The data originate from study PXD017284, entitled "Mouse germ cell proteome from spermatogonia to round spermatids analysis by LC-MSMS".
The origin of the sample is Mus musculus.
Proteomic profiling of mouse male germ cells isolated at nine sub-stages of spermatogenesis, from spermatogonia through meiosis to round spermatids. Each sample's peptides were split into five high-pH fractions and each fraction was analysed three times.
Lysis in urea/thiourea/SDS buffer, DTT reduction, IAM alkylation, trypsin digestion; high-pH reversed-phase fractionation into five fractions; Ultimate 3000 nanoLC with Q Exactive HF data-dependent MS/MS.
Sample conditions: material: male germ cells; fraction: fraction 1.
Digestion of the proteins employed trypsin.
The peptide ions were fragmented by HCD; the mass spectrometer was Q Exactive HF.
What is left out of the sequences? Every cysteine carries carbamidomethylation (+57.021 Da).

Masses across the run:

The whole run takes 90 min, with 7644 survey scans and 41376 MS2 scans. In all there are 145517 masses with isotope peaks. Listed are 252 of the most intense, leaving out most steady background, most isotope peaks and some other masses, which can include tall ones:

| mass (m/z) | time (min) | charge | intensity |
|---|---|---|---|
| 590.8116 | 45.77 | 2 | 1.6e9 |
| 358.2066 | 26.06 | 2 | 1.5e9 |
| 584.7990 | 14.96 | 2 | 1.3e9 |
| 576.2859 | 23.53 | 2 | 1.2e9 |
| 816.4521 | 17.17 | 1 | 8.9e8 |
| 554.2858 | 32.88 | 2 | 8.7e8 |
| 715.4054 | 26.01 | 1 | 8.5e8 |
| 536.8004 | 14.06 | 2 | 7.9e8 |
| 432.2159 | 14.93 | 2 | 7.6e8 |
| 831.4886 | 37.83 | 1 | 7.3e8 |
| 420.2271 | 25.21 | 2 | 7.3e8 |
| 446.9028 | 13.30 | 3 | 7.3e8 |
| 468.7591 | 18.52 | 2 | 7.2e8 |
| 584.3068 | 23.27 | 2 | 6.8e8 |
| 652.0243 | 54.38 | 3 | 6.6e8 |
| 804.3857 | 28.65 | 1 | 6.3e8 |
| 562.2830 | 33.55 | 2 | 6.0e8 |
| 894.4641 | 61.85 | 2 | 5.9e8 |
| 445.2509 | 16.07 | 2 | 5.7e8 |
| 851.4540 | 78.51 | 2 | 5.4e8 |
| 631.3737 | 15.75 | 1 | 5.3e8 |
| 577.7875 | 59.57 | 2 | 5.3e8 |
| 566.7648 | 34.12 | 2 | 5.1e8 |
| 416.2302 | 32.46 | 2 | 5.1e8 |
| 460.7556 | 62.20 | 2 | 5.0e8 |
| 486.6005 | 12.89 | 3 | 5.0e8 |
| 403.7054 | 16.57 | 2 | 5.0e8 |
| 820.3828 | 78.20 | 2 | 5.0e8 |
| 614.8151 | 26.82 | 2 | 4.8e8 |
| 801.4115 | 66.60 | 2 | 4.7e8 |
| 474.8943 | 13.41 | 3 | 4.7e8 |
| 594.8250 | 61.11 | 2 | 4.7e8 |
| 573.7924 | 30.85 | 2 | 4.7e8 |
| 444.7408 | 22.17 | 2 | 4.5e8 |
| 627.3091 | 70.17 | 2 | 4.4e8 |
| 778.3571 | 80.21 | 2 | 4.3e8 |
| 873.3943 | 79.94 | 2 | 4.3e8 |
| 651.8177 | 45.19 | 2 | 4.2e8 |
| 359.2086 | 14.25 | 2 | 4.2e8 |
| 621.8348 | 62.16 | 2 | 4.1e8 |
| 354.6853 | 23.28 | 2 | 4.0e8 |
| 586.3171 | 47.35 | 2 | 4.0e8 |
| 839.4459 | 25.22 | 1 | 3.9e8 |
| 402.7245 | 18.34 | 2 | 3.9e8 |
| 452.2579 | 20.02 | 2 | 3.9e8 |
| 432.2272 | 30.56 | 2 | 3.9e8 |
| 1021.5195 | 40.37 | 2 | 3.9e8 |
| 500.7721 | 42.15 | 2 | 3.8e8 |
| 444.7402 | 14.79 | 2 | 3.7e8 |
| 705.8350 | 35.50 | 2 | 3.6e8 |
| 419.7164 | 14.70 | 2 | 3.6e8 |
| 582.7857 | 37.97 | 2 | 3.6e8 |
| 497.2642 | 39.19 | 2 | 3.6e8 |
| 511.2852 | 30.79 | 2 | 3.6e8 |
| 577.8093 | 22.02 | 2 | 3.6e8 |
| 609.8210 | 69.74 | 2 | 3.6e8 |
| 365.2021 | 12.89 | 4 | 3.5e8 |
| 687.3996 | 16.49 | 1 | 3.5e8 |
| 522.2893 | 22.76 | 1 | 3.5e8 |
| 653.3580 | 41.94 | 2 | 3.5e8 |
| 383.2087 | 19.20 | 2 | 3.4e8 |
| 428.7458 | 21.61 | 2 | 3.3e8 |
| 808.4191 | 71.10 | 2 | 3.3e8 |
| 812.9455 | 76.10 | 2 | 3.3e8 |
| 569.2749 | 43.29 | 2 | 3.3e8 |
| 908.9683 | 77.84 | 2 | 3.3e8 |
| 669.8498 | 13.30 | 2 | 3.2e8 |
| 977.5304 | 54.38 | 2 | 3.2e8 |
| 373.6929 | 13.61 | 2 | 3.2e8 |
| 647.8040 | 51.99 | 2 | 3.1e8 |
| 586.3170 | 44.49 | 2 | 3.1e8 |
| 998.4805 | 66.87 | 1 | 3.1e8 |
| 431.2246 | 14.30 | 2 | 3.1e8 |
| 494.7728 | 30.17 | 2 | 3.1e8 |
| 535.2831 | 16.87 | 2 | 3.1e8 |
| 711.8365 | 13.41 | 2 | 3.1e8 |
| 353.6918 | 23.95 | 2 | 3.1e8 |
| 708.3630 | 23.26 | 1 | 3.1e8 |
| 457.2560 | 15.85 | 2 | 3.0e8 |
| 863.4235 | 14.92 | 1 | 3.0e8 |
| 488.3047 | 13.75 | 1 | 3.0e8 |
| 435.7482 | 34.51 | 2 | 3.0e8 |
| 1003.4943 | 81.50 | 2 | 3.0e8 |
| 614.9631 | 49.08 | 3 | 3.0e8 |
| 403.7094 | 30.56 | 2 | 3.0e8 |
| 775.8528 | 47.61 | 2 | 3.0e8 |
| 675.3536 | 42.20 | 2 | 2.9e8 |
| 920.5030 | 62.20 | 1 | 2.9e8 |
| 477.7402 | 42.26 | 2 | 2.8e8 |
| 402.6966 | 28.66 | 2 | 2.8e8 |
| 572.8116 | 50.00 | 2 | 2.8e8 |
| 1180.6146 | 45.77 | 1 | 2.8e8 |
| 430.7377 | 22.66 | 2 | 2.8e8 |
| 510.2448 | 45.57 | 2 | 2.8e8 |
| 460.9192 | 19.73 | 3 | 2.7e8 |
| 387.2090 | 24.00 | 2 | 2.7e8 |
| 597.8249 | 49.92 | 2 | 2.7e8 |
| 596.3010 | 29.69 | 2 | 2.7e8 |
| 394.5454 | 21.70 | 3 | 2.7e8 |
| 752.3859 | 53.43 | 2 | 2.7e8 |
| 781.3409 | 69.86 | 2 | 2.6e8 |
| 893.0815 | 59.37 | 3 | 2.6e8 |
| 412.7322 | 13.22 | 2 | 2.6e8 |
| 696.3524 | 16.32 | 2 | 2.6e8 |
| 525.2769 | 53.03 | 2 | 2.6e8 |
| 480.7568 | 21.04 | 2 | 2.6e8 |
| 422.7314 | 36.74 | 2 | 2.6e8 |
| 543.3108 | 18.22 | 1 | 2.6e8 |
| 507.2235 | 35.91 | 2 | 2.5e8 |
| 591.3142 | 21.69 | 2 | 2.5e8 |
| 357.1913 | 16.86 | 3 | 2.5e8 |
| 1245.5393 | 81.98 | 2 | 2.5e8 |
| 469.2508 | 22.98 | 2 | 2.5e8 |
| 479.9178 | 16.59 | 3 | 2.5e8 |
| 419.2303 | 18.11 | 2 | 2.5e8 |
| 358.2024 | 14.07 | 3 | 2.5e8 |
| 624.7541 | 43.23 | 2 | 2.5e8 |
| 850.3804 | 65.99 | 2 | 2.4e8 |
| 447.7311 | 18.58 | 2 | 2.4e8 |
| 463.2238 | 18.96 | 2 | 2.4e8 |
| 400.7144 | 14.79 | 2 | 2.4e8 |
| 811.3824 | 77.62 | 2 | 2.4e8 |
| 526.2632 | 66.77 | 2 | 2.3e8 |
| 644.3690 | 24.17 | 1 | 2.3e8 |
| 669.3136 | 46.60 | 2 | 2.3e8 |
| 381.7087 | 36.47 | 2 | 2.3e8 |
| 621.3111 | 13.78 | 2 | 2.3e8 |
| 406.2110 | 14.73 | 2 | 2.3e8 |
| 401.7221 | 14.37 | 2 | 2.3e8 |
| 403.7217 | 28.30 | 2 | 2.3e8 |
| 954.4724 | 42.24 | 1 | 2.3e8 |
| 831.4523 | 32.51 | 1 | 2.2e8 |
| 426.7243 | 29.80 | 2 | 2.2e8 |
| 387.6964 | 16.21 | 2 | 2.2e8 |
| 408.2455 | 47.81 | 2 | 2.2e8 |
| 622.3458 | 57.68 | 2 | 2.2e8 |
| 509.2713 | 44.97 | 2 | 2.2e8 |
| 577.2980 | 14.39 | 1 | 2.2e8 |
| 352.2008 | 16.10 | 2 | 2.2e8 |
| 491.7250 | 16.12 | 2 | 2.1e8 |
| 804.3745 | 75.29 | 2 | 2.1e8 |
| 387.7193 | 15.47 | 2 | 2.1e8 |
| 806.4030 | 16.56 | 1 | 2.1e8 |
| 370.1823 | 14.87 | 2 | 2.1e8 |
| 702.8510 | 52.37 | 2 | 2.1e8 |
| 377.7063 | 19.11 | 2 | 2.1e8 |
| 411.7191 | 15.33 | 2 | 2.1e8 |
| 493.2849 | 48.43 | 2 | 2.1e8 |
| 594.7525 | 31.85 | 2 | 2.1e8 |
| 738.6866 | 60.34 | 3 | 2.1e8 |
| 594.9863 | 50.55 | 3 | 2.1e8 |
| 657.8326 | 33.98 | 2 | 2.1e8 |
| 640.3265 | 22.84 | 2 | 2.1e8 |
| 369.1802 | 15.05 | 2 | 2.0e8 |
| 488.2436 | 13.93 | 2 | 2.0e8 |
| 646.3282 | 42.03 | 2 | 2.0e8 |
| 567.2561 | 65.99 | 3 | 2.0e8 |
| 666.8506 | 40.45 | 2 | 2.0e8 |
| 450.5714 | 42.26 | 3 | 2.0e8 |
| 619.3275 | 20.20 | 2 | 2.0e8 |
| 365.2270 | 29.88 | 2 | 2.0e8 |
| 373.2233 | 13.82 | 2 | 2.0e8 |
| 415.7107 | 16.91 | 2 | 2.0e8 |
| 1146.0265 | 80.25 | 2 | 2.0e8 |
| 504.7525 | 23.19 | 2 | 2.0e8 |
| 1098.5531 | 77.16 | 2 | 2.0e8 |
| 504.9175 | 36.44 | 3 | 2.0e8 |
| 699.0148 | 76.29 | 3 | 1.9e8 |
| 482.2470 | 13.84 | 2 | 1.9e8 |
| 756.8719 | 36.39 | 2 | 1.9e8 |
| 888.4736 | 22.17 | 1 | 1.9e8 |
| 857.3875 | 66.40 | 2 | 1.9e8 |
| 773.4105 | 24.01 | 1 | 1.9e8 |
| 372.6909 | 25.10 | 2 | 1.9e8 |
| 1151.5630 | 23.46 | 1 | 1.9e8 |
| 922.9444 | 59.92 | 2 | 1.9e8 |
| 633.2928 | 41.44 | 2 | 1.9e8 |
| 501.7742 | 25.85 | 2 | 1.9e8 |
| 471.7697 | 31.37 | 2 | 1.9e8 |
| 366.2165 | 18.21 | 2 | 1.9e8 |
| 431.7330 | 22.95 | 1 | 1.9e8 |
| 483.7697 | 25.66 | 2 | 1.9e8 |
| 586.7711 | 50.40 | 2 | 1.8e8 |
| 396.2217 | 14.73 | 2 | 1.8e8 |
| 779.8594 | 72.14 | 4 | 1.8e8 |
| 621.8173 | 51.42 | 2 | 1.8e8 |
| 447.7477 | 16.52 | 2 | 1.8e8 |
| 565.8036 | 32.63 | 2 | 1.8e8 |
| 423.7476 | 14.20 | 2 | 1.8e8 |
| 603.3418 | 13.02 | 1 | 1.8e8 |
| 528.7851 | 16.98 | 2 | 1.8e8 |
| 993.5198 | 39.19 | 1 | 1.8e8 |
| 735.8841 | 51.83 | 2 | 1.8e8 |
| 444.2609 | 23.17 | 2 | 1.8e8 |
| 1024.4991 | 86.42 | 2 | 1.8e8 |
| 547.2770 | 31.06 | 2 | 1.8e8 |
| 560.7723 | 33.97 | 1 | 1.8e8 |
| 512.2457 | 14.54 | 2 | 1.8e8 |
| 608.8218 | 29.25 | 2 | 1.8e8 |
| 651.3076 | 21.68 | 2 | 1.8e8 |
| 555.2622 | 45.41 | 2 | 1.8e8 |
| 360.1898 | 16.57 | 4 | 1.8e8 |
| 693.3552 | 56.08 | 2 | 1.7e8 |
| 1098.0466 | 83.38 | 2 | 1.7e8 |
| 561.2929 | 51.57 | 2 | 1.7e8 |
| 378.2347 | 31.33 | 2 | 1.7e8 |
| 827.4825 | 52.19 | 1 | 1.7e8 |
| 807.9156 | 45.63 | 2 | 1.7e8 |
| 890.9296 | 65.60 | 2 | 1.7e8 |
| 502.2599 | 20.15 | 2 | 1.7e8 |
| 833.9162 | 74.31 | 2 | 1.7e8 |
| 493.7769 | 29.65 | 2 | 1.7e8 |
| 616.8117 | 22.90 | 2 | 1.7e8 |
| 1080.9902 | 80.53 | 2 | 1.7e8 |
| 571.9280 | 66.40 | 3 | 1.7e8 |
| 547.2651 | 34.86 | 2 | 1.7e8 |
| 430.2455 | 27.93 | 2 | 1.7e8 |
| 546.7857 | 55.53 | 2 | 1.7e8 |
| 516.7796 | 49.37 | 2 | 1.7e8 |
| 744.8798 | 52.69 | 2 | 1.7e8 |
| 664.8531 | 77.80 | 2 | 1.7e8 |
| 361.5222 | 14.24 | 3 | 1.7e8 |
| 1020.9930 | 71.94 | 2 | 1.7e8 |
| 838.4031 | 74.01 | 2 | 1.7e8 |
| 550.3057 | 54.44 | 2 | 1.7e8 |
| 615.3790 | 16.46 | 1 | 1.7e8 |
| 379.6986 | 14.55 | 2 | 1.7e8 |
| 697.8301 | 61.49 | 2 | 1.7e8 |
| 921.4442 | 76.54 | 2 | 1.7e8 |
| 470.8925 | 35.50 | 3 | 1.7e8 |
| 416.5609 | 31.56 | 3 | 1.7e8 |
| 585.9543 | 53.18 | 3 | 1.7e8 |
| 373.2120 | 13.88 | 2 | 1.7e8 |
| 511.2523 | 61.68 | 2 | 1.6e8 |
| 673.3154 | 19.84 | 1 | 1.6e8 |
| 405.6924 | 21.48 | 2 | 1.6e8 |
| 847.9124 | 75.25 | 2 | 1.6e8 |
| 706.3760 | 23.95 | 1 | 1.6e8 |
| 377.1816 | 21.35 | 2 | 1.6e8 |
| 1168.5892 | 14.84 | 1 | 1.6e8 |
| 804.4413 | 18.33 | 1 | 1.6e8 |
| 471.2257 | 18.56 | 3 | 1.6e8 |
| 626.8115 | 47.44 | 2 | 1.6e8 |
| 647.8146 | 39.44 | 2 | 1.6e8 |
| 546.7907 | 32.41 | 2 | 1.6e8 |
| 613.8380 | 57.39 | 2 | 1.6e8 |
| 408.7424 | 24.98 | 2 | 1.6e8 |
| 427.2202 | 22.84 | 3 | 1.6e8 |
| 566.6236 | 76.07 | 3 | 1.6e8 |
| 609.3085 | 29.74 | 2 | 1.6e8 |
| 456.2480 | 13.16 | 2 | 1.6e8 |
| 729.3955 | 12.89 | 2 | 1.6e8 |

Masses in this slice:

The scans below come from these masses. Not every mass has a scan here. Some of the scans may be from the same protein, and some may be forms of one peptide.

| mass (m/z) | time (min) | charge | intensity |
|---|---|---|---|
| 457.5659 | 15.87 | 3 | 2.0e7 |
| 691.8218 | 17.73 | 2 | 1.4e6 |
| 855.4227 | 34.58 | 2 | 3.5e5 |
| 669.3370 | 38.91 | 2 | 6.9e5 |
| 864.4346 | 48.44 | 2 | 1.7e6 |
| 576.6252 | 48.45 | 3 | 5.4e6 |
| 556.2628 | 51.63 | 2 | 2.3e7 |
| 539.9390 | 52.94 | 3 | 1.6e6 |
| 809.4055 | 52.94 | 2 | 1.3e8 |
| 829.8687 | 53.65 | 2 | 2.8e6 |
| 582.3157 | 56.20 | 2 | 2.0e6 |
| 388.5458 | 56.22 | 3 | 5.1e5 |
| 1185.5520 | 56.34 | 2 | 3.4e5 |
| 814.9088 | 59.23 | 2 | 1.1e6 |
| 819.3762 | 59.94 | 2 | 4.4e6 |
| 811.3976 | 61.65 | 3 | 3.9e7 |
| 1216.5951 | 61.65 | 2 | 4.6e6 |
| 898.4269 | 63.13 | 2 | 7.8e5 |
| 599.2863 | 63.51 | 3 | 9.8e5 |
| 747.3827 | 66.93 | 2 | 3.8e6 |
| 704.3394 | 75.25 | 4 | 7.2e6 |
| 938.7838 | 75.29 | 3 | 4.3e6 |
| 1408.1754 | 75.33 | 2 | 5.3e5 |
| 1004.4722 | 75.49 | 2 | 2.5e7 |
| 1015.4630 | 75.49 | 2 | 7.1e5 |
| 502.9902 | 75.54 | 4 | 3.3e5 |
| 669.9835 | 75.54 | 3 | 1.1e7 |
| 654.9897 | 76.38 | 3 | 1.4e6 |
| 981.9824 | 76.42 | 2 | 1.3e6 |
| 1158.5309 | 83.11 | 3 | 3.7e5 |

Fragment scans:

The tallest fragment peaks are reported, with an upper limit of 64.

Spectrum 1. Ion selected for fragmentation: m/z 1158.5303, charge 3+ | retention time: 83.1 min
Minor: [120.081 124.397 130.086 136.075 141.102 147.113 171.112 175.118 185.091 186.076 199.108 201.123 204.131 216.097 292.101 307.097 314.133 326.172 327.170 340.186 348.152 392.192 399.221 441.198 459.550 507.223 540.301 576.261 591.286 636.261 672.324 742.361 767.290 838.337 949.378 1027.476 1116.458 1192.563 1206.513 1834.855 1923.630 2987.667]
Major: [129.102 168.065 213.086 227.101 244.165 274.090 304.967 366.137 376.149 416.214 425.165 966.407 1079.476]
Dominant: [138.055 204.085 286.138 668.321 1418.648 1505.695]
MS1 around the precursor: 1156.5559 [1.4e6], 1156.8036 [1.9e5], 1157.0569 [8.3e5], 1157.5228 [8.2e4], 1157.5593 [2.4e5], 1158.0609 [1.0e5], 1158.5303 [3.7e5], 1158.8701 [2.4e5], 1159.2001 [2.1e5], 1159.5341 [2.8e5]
Identified fragments:
147.113	y1 +K
204.131	y2 +G
392.192	y4 +GM
507.223	y5 +D
636.261	y6 +E
767.290	y7 +M
838.337	y8 +A
966.407	y9 +Q
1079.476	y10 +L
1192.563	y11 +I
1418.648	y13 +PE
1505.695	y14 +S
129.102	y1-H2O
130.086	y1-NH3
949.378	y9-NH3
314.133	int(TPD)
340.186	int(PEI)
376.149	int(PDY)
416.214	int(TVQS)
576.261	int(PDYIS)
136.075	Imm-Y
Rank 1: M[Oxidation]NDDGTVQSSVAVGTPDYISPEILQAMEDGMGK with an M+2 precursor, tentative, 45%; else MNDDGTVQSSVAVGTP[Oxidation]DYISPEILQAMEDGMGK with an M+2 precursor, tentative, 40%
From: Serine/threonine-protein kinase MRCK beta (Cdc42bpb, Q7TT50)

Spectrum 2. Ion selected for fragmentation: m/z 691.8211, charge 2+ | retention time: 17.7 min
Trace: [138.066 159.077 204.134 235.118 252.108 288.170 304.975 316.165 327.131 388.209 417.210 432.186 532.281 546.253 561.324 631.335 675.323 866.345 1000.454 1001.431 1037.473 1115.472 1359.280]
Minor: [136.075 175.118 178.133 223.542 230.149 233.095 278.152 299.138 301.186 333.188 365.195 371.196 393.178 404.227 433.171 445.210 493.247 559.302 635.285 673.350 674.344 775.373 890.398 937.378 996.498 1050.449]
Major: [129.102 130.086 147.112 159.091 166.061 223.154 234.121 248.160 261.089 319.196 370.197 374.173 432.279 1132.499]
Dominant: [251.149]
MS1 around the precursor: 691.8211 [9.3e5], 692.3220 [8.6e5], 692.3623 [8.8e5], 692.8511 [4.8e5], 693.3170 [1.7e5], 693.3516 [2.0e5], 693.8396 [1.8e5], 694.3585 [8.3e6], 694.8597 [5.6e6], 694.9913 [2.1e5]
Identified fragments: none
Rank 1: unknown

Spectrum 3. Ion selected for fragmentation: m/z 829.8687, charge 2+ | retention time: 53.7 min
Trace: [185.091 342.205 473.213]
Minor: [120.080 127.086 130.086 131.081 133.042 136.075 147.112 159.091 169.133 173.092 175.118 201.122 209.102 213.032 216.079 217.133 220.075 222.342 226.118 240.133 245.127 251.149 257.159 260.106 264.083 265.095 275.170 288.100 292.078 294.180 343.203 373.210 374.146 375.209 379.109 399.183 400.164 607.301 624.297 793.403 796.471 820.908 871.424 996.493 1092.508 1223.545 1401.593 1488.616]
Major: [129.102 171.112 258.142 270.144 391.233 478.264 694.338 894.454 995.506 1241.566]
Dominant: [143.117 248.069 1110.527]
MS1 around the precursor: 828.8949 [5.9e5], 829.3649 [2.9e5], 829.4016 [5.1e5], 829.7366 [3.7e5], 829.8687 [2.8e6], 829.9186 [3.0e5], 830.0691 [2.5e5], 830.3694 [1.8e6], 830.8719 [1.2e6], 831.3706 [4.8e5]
Identified fragments:
147.112	y1 +K
294.180	y2 +F
391.233	y3 +P
478.264	y4 +S
607.301	y5 +E
694.338	y6 +S
793.403	y7 +V
894.454	y8 +T
995.506	y9 +T
1110.527	y10 +N[Deamidated]
1241.566	y11 +M
1401.593	y12 +C
1488.616	y13 +S
171.112	b2 +GI
258.142	b3 +S
129.102	y1-H2O
130.086	y1-NH3
1092.508	y10-H2O
1223.545	y11-H2O
240.133	b3-H2O
400.164	b4-H2O
143.117	a2
185.091	int(SP)
201.122	int(IS)
217.133	int(PF-CO)
220.075	int(SC-CO)
245.127	int(PF)
248.069	int(SC)
264.083	int(CM-CO)
292.078	int(CM)
379.109	int(SCM)
120.080	Imm-F
133.042	Imm-C(cam)
Rank 1: GISCMN[Deamidated]TTVSESPFK, firm, 99%
From: Inorganic pyrophosphatase (Ppa1, Q9D819)

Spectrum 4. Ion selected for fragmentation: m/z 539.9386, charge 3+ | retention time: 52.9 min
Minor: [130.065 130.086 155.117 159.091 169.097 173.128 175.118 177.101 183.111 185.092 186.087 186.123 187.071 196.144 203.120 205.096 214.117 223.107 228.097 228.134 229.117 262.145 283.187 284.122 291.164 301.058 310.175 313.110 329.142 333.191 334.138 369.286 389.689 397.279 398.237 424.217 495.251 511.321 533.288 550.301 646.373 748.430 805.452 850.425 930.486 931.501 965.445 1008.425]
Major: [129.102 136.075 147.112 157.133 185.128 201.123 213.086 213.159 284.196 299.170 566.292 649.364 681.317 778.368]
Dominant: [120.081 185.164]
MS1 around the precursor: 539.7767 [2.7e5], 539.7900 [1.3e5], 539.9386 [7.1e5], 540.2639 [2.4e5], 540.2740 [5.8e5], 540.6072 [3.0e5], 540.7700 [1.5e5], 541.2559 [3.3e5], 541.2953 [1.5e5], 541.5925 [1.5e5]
Identified fragments:
147.112	y1 +K
310.175	y2 +Y
424.217	y3 +N
495.251	y4 +A
566.292	y5 +A
681.317	y6 +D
778.368	y7 +P
389.689	y7++
1008.425	y9 +DD
213.159	b2 +VI
284.196	b3 +A
397.279	b4 +I
511.321	b5 +N
129.102	y1-H2O
130.086	y1-NH3
185.164	a2
369.286	a4
284.122	int(PDA)
299.170	int(AIN)
329.142	int(NVD)
398.237	int(AINV)
136.075	Imm-Y
Rank 1: VIAINVDDPDAANYK, firm, 99%
From: Inorganic pyrophosphatase (Ppa1, Q9D819)
Likely co-fragmented peptide: FGEVLEISGK (2+, m/z 539.79): b2 205.096, y3 291.164, b3 334.138, y5 533.288, y6 646.373, y9 931.501

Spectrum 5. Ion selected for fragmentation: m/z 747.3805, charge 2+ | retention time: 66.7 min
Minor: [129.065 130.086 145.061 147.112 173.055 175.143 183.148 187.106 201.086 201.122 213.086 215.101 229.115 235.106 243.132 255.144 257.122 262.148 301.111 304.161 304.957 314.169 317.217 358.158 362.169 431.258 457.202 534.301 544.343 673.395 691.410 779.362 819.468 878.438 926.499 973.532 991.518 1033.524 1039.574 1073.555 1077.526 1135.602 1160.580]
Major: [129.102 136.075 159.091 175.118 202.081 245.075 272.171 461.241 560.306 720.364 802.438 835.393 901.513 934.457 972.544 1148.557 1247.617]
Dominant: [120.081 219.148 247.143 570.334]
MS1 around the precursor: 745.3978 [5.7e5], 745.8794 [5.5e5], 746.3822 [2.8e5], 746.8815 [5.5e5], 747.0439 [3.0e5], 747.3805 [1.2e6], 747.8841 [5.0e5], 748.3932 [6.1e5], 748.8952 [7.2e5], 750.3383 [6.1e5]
Identified fragments:
175.118	y1 +R
272.171	y2 +P
534.301	y4 +YV
720.364	y6 +GE
835.393	y7 +N[Deamidated]
934.457	y8 +V
1033.524	y9 +V
1148.557	y10 +D
1247.617	y11 +V
247.143	b2 +VF
461.241	b4 +VD
560.306	b5 +V
255.144	y2-NH3
219.148	a2
145.061	int(N[Deamidated]G-CO)
173.055	int(N[Deamidated]G)
187.106	int(VD-CO)
215.101	int(VD)
314.169	int(VDV)
362.169	int(FVD)
120.081	Imm-F
136.075	Imm-Y
Rank 1: VFVDVVN[Deamidated]GEYVPR, firm, 99%
From: Unconventional prefoldin RPB5 interactor (Uri1, Q3TLD5)

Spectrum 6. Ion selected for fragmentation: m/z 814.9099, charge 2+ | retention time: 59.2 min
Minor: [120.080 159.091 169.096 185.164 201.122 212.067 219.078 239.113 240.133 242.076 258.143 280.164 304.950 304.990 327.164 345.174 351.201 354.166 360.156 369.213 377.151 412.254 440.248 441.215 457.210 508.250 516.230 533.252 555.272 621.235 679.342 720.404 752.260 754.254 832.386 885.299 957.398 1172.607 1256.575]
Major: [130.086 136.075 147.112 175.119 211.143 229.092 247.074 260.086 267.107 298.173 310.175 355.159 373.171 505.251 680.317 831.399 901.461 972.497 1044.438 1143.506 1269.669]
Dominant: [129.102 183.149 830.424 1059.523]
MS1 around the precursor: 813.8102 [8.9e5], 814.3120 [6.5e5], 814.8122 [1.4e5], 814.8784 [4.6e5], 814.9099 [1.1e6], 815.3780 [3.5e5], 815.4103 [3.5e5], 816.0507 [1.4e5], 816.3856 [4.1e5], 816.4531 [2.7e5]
Identified fragments:
147.112	y1 +K
533.252	y4 +QEE
830.424	y7 +PTV
901.461	y8 +A
972.497	y9 +A
1059.523	y10 +S
1172.607	y11 +L
1269.669	y12 +P
247.074	b2 +MD
360.156	b3 +L
457.210	b4 +P
129.102	y1-H2O
130.086	y1-NH3
258.143	y2-H2O
516.230	y4-NH3
219.078	a2
240.133	int(AAP)
280.164	int(PLS-H2O)
298.173	int(PLS)
327.164	int(SAAP)
369.213	int(PLSA)
440.248	int(PLSAA)
555.272	int(PTVQE)
Rank 1: MDLPLSAAPTVQEEK, firm, 99%
From: Serine/threonine-protein kinase MRCK beta (Cdc42bpb, Q7TT50)

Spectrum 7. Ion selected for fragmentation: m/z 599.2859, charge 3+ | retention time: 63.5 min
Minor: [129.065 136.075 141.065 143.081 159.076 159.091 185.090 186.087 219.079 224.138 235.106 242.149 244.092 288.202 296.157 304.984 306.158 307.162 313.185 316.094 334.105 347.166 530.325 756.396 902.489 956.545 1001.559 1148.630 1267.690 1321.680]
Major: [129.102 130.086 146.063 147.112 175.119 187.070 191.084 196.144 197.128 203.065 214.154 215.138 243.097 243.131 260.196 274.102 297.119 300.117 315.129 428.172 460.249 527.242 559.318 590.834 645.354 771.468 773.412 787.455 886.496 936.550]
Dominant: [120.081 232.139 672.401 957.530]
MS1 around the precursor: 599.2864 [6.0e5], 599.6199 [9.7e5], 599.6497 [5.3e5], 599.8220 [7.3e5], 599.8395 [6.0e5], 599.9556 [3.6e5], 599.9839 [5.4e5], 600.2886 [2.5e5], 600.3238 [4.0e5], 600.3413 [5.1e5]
Identified fragments:
147.112	y1 +K
260.196	y2 +I
902.489	y7
1001.559	y8 +V
1148.630	y9 +F
219.079	b2 +MS
334.105	b3 +D
129.102	y1-H2O
130.086	y1-NH3
316.094	b3-H2O
191.084	a2
120.081	Imm-F
Rank 1: MSDAAGDFVDIREEIK, firm, 99%
From: Unconventional prefoldin RPB5 interactor (Uri1, Q3TLD5)

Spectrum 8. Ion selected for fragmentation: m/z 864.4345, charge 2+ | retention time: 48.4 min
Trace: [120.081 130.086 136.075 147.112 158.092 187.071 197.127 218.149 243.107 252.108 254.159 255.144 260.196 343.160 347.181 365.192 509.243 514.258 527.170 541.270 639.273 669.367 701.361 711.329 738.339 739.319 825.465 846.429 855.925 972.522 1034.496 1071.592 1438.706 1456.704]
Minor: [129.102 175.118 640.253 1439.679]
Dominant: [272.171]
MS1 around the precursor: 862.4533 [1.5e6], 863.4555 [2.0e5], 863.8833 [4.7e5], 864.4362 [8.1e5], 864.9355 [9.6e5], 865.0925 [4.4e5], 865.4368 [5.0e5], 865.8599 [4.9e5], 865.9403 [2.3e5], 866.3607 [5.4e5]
Identified fragments:
175.118	y1 +R
272.171	y2 +P
541.270	y5 +PGD
669.367	y6 +K
972.522	y9 +FGV
1071.592	y10 +V
1456.704	b14
254.159	y2-H2O
255.144	y2-NH3
527.170	b5-NH3
639.273	b6-H2O
640.253	b6-NH3
738.339	b7-H2O
739.319	b7-NH3
1439.679	b14-NH3
158.092	a2
855.925	p-NH3++
187.071	int(GE)
343.160	int(DNL)
120.081	Imm-F
Rank 1: QGEDNLVFGVKPGDPR, good, 90%
From: DNA-directed RNA polymerase I subunit RPA2 (Polr1b, P70700)

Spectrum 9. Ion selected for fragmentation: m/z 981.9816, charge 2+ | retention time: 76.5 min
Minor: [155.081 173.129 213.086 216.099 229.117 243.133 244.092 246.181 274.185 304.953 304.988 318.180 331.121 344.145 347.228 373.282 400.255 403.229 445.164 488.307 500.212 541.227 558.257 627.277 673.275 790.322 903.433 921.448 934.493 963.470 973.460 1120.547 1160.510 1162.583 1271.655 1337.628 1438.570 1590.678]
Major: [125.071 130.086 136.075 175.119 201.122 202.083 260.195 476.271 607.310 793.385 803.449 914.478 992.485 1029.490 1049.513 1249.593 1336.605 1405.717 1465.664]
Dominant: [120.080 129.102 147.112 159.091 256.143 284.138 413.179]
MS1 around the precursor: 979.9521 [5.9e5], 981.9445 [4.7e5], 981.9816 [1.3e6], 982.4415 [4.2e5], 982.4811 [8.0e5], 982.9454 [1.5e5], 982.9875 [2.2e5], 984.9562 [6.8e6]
Identified fragments:
147.112	y1 +K
260.195	y2 +I
373.282	y3 +I
488.307	y4 +D
803.449	y7 +SLD
934.493	y8 +M
1049.513	y9 +D
1162.583	y10 +I
1405.717	y12 +DK
202.083	b2 +SN
331.121	b3 +E
445.164	b4 +N
558.257	b5 +L
673.275	b6 +D
1029.490	b9 +KID
1160.510	b10 +M
1590.678	b14
129.102	y1-H2O
130.086	y1-NH3
541.227	b5-NH3
973.460	p-NH3++
344.145	int(LDD)
Rank 1: SNENLDKIDMSLDDIIK, firm, 99%
From: UAP56-interacting factor (Fyttd1, Q91Z49)
Likely co-fragmented peptide: VDPWESEQAQWMETVK (2+, m/z 981.94): y2 246.181, y3 347.228, y4 476.271, y5 607.310, b5 627.277, y6 793.385, y7 921.448, y8 992.485, y9 1120.547, y11 1336.605, y12 1465.664

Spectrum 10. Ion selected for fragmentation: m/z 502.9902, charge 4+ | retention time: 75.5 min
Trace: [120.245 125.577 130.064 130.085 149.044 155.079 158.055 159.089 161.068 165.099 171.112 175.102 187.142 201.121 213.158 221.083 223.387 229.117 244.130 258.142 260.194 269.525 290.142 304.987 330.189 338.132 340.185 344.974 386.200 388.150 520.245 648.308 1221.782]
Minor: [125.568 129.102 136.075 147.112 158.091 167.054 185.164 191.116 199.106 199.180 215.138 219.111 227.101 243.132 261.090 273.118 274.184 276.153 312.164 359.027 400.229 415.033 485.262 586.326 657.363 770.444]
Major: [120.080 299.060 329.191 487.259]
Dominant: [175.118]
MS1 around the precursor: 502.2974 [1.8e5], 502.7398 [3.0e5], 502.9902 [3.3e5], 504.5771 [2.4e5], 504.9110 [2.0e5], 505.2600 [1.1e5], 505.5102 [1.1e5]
Identified fragments:
175.118	y1 +R
329.191	y3 +PG
165.099	y3++
400.229	y4 +A
487.259	y5 +S
244.130	y5++
586.326	y6 +V
657.363	y7 +A
770.444	y8 +L
219.111	b2 +AF
158.091	y1-NH3
312.164	y3-NH3
191.116	a2
155.079	int(PG)
171.112	int(AV)
199.106	int(EP-CO)
215.138	int(EL-CO)
227.101	int(EP)
243.132	int(EL)
258.142	int(AVS)
261.090	int(ME)
340.185	int(PEL)
120.080	Imm-F
Rank 1: AFMEEFGAEPELAVSAPGR with an M+1 precursor, good, 90%
From: Galactokinase (Galk1, Q9R0N0)

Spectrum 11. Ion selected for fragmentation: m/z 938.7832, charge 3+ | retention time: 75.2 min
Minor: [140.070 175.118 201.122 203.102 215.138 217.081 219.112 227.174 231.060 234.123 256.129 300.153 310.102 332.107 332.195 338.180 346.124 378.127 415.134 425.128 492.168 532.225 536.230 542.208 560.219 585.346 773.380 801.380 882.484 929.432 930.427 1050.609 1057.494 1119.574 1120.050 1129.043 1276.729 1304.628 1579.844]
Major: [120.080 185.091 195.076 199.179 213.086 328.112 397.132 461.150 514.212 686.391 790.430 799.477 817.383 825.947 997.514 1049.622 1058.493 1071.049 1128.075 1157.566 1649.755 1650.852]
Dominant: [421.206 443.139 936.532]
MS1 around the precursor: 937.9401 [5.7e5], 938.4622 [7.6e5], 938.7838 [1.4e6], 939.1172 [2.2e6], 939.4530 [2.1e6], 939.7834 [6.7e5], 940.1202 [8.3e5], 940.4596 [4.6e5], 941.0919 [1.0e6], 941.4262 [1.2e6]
Identified fragments:
585.346	y5
686.391	y6 +T
799.477	y7 +L
936.532	y8 +H
1049.622	y9 +L
1276.729	y11 +NL
1579.844	y14 +SSE
790.430	y14++
825.947	y15++ +A
882.484	y16++ +I
997.514	y18++ +DD
1071.049	y19++ +F
1128.075	y20++ +N
346.124	b3 +ETD
461.150	b4 +D
560.219	b5 +V
213.086	b2-H2O
328.112	b3-H2O
443.139	b4-H2O
542.208	b5-H2O
203.102	a2
532.225	a5
199.179	int(LL-CO)
215.138	int(LT)
217.081	int(TD)
227.174	int(LL)
231.060	int(DD)
300.153	int(DIA)
332.107	int(TDD)
378.127	int(FDD)
492.168	int(NFDD)
120.080	Imm-F
Rank 1: ETDDVNFDDIASSENLLHLTANRPK, firm, 99%
From: CD2-associated protein (Cd2ap, Q9JLQ0)

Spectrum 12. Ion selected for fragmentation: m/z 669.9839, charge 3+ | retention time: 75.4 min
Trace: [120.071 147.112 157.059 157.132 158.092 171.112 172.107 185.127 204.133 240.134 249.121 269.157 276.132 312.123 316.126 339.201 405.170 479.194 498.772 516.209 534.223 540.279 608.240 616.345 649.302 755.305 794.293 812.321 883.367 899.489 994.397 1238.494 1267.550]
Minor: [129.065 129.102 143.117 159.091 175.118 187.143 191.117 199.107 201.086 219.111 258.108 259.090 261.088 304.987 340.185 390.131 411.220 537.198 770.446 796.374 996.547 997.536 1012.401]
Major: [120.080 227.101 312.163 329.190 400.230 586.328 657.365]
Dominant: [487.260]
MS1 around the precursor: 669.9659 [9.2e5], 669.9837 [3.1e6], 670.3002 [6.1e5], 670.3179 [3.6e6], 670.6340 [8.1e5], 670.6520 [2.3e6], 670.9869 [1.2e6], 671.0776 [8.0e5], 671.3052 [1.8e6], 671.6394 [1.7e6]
Identified fragments:
175.118	y1 +R
329.190	y3 +PG
400.230	y4 +A
487.260	y5 +S
586.328	y6 +V
657.365	y7 +A
770.446	y8 +L
899.489	y9 +E
996.547	y10 +P
498.772	y10++
219.111	b2 +AF
479.194	b4 +ME
608.240	b5 +E
755.305	b6 +F
812.321	b7 +G
883.367	b8 +A
1012.401	b9 +E
1238.494	b11 +PE
158.092	y1-NH3
312.163	y3-NH3
994.397	b9-H2O
191.117	a2
129.065	int(GA)
143.117	int(AV-CO)
157.132	int(LA-CO)
171.112	int(AV)
185.127	int(LA)
199.107	int(EP-CO)
201.086	int(AE)
227.101	int(EP)
258.108	int(GAE)
259.090	int(EE)
261.088	int(ME)
276.132	int(FGA)
340.185	int(PEL)
390.131	int(MEE)
411.220	int(PELA)
537.198	int(FMEE)
120.080	Imm-F
Rank 1: AFMEEFGAEPELAVSAPGR, firm, 99%
From: Galactokinase (Galk1, Q9R0N0)

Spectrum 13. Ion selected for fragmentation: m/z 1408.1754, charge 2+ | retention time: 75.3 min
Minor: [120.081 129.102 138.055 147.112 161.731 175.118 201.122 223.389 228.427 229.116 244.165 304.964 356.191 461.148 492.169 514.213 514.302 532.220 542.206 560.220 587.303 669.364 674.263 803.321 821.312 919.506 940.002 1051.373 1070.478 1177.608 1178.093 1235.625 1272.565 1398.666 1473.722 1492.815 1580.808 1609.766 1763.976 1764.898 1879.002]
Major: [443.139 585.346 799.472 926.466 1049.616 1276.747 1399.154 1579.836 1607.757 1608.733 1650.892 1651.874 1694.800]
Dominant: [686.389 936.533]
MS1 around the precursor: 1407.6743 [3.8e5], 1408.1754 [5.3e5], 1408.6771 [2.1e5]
Identified fragments:
147.112	y1 +K
244.165	y2 +P
514.302	y4 +NR
585.346	y5 +A
686.389	y6 +T
799.472	y7 +L
936.533	y8 +H
1049.616	y9 +L
1276.747	y11 +NL
1492.815	y13 +SE
1579.836	y14 +S
1650.892	y15 +A
1763.976	y16 +I
1879.002	y17 +D
940.002	y17++
1177.608	y21++
461.148	b4
560.220	b5 +V
674.263	b6 +N
1051.373	b9 +FDD
129.102	y1-H2O
669.364	y6-NH3
919.506	y8-NH3
443.139	b4-H2O
542.206	b5-H2O
803.321	b7-H2O
532.220	a5
1398.666	p-H2O++
1399.154	p-NH3++
201.122	int(DI-CO)
229.116	int(DI)
492.169	int(NFDD)
120.081	Imm-F
Rank 1: ETDDVNFDDIASSENLLHLTANRPK with an M+1 precursor, firm, 99%
From: CD2-associated protein (Cd2ap, Q9JLQ0)

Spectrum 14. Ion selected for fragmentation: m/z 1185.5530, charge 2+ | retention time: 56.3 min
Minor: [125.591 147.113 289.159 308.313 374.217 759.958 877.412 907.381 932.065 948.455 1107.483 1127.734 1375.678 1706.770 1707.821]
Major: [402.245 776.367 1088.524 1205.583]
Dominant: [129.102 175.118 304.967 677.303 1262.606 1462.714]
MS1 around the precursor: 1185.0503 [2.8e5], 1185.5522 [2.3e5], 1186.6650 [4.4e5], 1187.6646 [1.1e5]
Identified fragments:
175.118	y1 +R
289.159	y2 +N
402.245	y3 +I
677.303	y5 +CD
776.367	y6 +V
877.412	y7 +T
948.455	y8 +A
1205.583	y11 +GSL
1262.606	y12 +G
1375.678	y13 +L
1462.714	y14 +S
1706.770	y16 +ED
907.381	b7
1107.483	b9 +SL
Rank 1: KYQNEEDSLGGSLATVCDINR with an M+1 precursor, firm, 99%
From: 2-methoxy-6-polyprenyl-1,4-benzoquinol methylase, mitochondrial (Coq5, Q9CXI0)

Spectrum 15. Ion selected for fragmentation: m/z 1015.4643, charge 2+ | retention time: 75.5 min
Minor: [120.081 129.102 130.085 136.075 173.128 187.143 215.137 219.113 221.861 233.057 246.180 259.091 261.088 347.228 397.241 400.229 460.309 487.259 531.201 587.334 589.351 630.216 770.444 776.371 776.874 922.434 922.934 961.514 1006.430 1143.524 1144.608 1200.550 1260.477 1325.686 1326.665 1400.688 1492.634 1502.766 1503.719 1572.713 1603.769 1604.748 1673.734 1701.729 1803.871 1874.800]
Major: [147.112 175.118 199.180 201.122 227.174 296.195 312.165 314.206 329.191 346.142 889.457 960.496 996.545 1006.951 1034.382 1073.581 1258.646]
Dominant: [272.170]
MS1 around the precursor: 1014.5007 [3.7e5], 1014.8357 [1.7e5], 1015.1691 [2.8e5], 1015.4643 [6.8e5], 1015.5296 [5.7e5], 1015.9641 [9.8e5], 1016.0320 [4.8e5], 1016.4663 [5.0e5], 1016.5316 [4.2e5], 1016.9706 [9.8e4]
Identified fragments:
175.118	y1 +R
329.191	y3 +PG
400.229	y4 +A
487.259	y5 +S
770.444	y8 +LAV
996.545	y10 +PE
219.113	b2 +AF
630.216	b5 +ME[Cation:Na]E
1034.382	b9
1260.477	b11 +PE
1701.729	b16
312.165	y3-NH3
1673.734	a16
1006.951	p-NH3++
120.081	Imm-F
Rank 1: AFMEEFGAEPELAVSAPGR with a sodium ion in place of a proton (+21.982 Da) (unlocalised), tentative, 40%
From: Galactokinase (Galk1, Q9R0N0), if the peptide is right

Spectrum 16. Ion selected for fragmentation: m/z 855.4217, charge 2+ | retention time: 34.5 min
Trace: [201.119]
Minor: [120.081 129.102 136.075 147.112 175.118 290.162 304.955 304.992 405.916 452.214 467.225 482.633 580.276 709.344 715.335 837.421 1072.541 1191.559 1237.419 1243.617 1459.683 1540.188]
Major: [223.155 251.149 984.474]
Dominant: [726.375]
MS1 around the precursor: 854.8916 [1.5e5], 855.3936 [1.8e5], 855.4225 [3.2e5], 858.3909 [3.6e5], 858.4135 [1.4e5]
Identified fragments:
147.112	y1 +K
726.375	y6
1243.617	y11
251.149	b2 +HL
467.225	b4 +TD
984.474	b9
129.102	y1-H2O
709.344	y6-NH3
223.155	a2
452.214	int(PPEQ)
136.075	Imm-Y
Rank 1: HLTDPSYGIPPEQQK, good, 90%
From: DNA-directed RNA polymerase I subunit RPA2 (Polr1b, P70700)

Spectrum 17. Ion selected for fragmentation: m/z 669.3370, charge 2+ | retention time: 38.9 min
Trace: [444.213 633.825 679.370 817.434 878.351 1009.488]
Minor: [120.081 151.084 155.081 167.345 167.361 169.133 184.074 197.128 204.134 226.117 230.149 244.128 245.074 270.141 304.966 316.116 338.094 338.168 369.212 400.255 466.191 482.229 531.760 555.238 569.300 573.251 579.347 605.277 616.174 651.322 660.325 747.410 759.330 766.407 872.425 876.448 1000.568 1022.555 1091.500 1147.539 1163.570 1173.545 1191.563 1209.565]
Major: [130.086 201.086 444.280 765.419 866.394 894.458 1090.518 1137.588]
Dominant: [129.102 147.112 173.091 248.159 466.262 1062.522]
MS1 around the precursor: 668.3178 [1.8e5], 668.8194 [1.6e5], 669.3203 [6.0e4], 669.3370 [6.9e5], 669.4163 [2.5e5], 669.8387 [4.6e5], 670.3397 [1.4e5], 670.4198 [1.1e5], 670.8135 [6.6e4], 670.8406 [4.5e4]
Identified fragments: none
Rank 1: unassigned

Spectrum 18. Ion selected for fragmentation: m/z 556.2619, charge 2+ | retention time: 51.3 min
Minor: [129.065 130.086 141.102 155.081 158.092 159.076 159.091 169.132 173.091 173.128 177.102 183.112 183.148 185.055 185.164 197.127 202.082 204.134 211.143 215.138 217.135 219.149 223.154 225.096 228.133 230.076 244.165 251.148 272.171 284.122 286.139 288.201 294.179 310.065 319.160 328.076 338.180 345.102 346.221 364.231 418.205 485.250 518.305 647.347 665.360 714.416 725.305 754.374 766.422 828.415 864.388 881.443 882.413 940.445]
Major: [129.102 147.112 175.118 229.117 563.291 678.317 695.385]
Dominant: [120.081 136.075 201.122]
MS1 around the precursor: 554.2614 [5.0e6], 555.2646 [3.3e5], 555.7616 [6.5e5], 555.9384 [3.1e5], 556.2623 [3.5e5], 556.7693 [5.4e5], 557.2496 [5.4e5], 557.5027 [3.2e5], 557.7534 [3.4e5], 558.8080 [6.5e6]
Identified fragments:
175.118	y1 +R
338.180	y2 +Y
485.250	y3 +F
695.385	y5 +PL
766.422	y6 +A
881.443	y7 +D
230.076	b2 +DN
345.102	b3 +D
158.092	y1-NH3
328.076	b3-NH3
202.082	a2
284.122	int(DAP)
120.081	Imm-F
136.075	Imm-Y
Rank 1: DNDAPLFYR with an M+1 precursor, firm, 99%
From: Protein-lysine N-methyltransferase SMYD4 (Smyd4, Q8BTK5)

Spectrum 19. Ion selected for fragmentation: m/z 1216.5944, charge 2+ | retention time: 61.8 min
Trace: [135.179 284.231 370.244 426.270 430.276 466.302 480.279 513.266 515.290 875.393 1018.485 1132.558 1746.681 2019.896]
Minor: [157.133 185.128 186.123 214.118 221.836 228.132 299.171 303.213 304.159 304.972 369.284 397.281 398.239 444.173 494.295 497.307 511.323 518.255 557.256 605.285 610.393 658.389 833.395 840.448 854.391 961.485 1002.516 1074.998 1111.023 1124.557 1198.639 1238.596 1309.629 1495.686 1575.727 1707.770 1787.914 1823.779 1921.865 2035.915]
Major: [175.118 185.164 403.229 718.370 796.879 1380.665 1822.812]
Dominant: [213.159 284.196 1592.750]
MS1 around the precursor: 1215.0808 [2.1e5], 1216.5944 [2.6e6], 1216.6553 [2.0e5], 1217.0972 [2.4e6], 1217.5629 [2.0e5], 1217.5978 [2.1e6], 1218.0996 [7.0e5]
Against scan 4, the neutral mass is about 814.38 Da heavier. Recurring here: scan 4's b2, b3, b4 and b5. Shifted by that mass: scan 4's y1 to 961.485 (y8 here), y2 to 1124.557 (y9 here), y3 to 1238.596 (y10 here), y4 to 1309.629 (y11 here), y5 to 1380.665 (y12 here).
Identified fragments:
175.118	y1 +R
304.159	y2 +E
403.229	y3 +V
518.255	y4 +D
605.285	y5 +S
718.370	y6 +I
833.395	y7 +D
961.485	y8 +K
1124.557	y9 +Y
1238.596	y10 +N
1309.629	y11 +A
1380.665	y12 +A
1495.686	y13 +D
1592.750	y14 +P
796.879	y14++
1707.770	y15 +D
854.391	y15++
1822.812	y16 +D
1921.865	y17 +V
2035.915	y18 +N
1074.998	y19++ +I
213.159	b2 +VI
284.196	b3 +A
397.281	b4 +I
511.323	b5 +N
610.393	b6 +V
840.448	b8 +DD
1575.727	y14-NH3
494.295	b5-NH3
185.164	a2
369.284	a4
157.133	int(IA-CO)
185.128	int(IA)
186.123	int(NV-CO)
214.118	int(NV)
228.132	int(IN)
299.171	int(AIN)
398.239	int(AINV)
444.173	int(NVDD)
Rank 1: VIAINVDDPDAANYKDISDVER, firm, 99%
From: Inorganic pyrophosphatase (Ppa1, Q9D819)

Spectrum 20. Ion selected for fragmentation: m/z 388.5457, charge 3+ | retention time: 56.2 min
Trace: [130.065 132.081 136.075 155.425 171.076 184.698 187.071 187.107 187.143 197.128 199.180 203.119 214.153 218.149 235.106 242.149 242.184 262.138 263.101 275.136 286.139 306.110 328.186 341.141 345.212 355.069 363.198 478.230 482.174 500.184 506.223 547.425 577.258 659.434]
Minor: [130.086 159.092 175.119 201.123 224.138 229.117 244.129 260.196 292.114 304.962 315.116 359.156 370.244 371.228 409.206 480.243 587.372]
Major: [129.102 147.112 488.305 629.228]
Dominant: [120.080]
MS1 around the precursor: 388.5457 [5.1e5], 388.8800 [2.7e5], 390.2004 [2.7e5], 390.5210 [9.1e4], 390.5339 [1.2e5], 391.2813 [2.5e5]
Identified fragments:
147.112	y1 +K
260.196	y2 +I
187.143	y3++ +I
488.305	y4 +D
587.372	y5 +V
244.129	b2 +N[Deamidated]K
359.156	b3 +D
506.223	b4 +F
577.258	b5 +A
129.102	y1-H2O
130.086	y1-NH3
242.184	y2-H2O
341.141	b3-H2O
171.076	b3-H2O++
478.230	a4
201.123	int(DI-CO)
229.117	int(DI)
235.106	int(DF-CO)
263.101	int(DF)
286.139	int(AVD)
328.186	int(VDI)
120.080	Imm-F
Rank 1: N[Deamidated]KDFAVDIIK, firm, 99%
From: Inorganic pyrophosphatase (Ppa1, Q9D819)

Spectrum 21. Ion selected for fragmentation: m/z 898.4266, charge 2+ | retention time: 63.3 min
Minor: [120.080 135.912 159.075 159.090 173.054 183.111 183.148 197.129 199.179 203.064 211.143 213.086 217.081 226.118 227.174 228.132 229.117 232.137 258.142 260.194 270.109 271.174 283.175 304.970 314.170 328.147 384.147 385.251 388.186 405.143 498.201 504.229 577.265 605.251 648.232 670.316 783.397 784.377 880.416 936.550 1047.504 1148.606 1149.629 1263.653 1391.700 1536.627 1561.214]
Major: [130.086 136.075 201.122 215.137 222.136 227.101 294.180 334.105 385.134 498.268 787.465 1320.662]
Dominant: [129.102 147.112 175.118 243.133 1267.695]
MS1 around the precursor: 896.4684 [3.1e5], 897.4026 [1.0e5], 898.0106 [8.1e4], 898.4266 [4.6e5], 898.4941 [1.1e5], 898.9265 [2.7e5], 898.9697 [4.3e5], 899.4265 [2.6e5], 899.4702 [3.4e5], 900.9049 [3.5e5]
The same neutral mass as scan 7, at another charge and at about the same time. The peaks in common include scan 7's b3, y1, y2 and y9.
Identified fragments:
147.112	y1 +K
260.194	y2 +I
787.465	y6
1148.606	y9 +FVD
1263.653	y10 +D
1320.662	y11 +G
1391.700	y12 +A
334.105	b3 +MSD
405.143	b4 +A
648.232	b7 +AGD
1536.627	b14
129.102	y1-H2O
130.086	y1-NH3
120.080	Imm-F
Rank 1: MSDAAGDFVDIREEIK, firm, 99%
From: Unconventional prefoldin RPB5 interactor (Uri1, Q3TLD5)

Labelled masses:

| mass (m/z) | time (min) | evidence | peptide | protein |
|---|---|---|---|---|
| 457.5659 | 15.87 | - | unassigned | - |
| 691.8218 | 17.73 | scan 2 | unassigned | - |
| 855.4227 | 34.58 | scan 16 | HLTDPSYGIPPEQQK | Polr1b |
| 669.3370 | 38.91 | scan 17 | unassigned | - |
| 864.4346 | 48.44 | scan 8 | QGEDNLVFGVKPGDPR | Polr1b |
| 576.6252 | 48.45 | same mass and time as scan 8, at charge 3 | QGEDNLVFGVKPGDPR | Polr1b |
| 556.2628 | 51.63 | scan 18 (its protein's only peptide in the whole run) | DNDAPLFYR with an M+1 precursor | Smyd4 (rests on one peptide) |
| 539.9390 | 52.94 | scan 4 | VIAINVDDPDAANYK | Ppa1 |
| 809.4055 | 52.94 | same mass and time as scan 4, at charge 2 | VIAINVDDPDAANYK | Ppa1 |
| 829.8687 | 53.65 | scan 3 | GISCMN[Deamidated]TTVSESPFK | Ppa1 |
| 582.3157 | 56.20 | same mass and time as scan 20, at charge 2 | N[Deamidated]KDFAVDIIK | Ppa1 |
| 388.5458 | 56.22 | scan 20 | N[Deamidated]KDFAVDIIK | Ppa1 |
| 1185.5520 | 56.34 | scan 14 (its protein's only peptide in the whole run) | KYQNEEDSLGGSLATVCDINR with an M+1 precursor | Coq5 (rests on one peptide) |
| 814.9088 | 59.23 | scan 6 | MDLPLSAAPTVQEEK | Cdc42bpb |
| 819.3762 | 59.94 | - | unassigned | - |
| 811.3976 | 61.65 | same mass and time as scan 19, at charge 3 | VIAINVDDPDAANYKDISDVER | Ppa1 |
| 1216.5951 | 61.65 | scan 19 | VIAINVDDPDAANYKDISDVER | Ppa1 |
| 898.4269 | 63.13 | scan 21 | MSDAAGDFVDIREEIK | Uri1 |
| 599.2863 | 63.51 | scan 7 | MSDAAGDFVDIREEIK | Uri1 |
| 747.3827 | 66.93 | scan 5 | VFVDVVN[Deamidated]GEYVPR | Uri1 |
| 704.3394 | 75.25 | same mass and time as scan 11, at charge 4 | ETDDVNFDDIASSENLLHLTANRPK | Cd2ap |
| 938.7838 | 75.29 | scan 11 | ETDDVNFDDIASSENLLHLTANRPK | Cd2ap |
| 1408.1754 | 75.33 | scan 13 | ETDDVNFDDIASSENLLHLTANRPK with an M+1 precursor | Cd2ap |
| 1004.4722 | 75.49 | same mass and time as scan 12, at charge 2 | AFMEEFGAEPELAVSAPGR | Galk1 |
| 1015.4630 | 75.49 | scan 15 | AFMEEFGAEPELAVSAPGR + a sodium ion in place of a proton (+21.982 Da) (site open) (only a guess) | Galk1, if the peptide is right |
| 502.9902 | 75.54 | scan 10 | AFMEEFGAEPELAVSAPGR with an M+1 precursor | Galk1 |
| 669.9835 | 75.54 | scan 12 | AFMEEFGAEPELAVSAPGR | Galk1 |
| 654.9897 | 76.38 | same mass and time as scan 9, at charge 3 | SNENLDKIDMSLDDIIK | Fyttd1 |
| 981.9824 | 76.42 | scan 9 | SNENLDKIDMSLDDIIK | Fyttd1 |
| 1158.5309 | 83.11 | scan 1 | M[Oxidation]NDDGTVQSSVAVGTPDYISPEILQAMEDGMGK with an M+2 precursor (site uncertain) | Cdc42bpb |

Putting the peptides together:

- Scans 1 and 6: 2 peptides of Serine/threonine-protein kinase MRCK beta (Cdc42bpb, Q7TT50). These scans cover residues 225-257 and 1607-1621 of its 1713 residues.
- Scans 3, 4, 19 and 20: 4 peptides of Inorganic pyrophosphatase (Ppa1, Q9D819). These scans cover residues 156-177, 212-221 and 239-253 of its 289 residues.
- Scans 5, 7 and 21: 2 peptides of Unconventional prefoldin RPB5 interactor (Uri1, Q3TLD5). These scans cover residues 149-164 and 391-403 of its 531 residues.
- Scans 8 and 16: 2 peptides of DNA-directed RNA polymerase I subunit RPA2 (Polr1b, P70700). These scans cover residues 18-32 and 787-802 of its 1135 residues.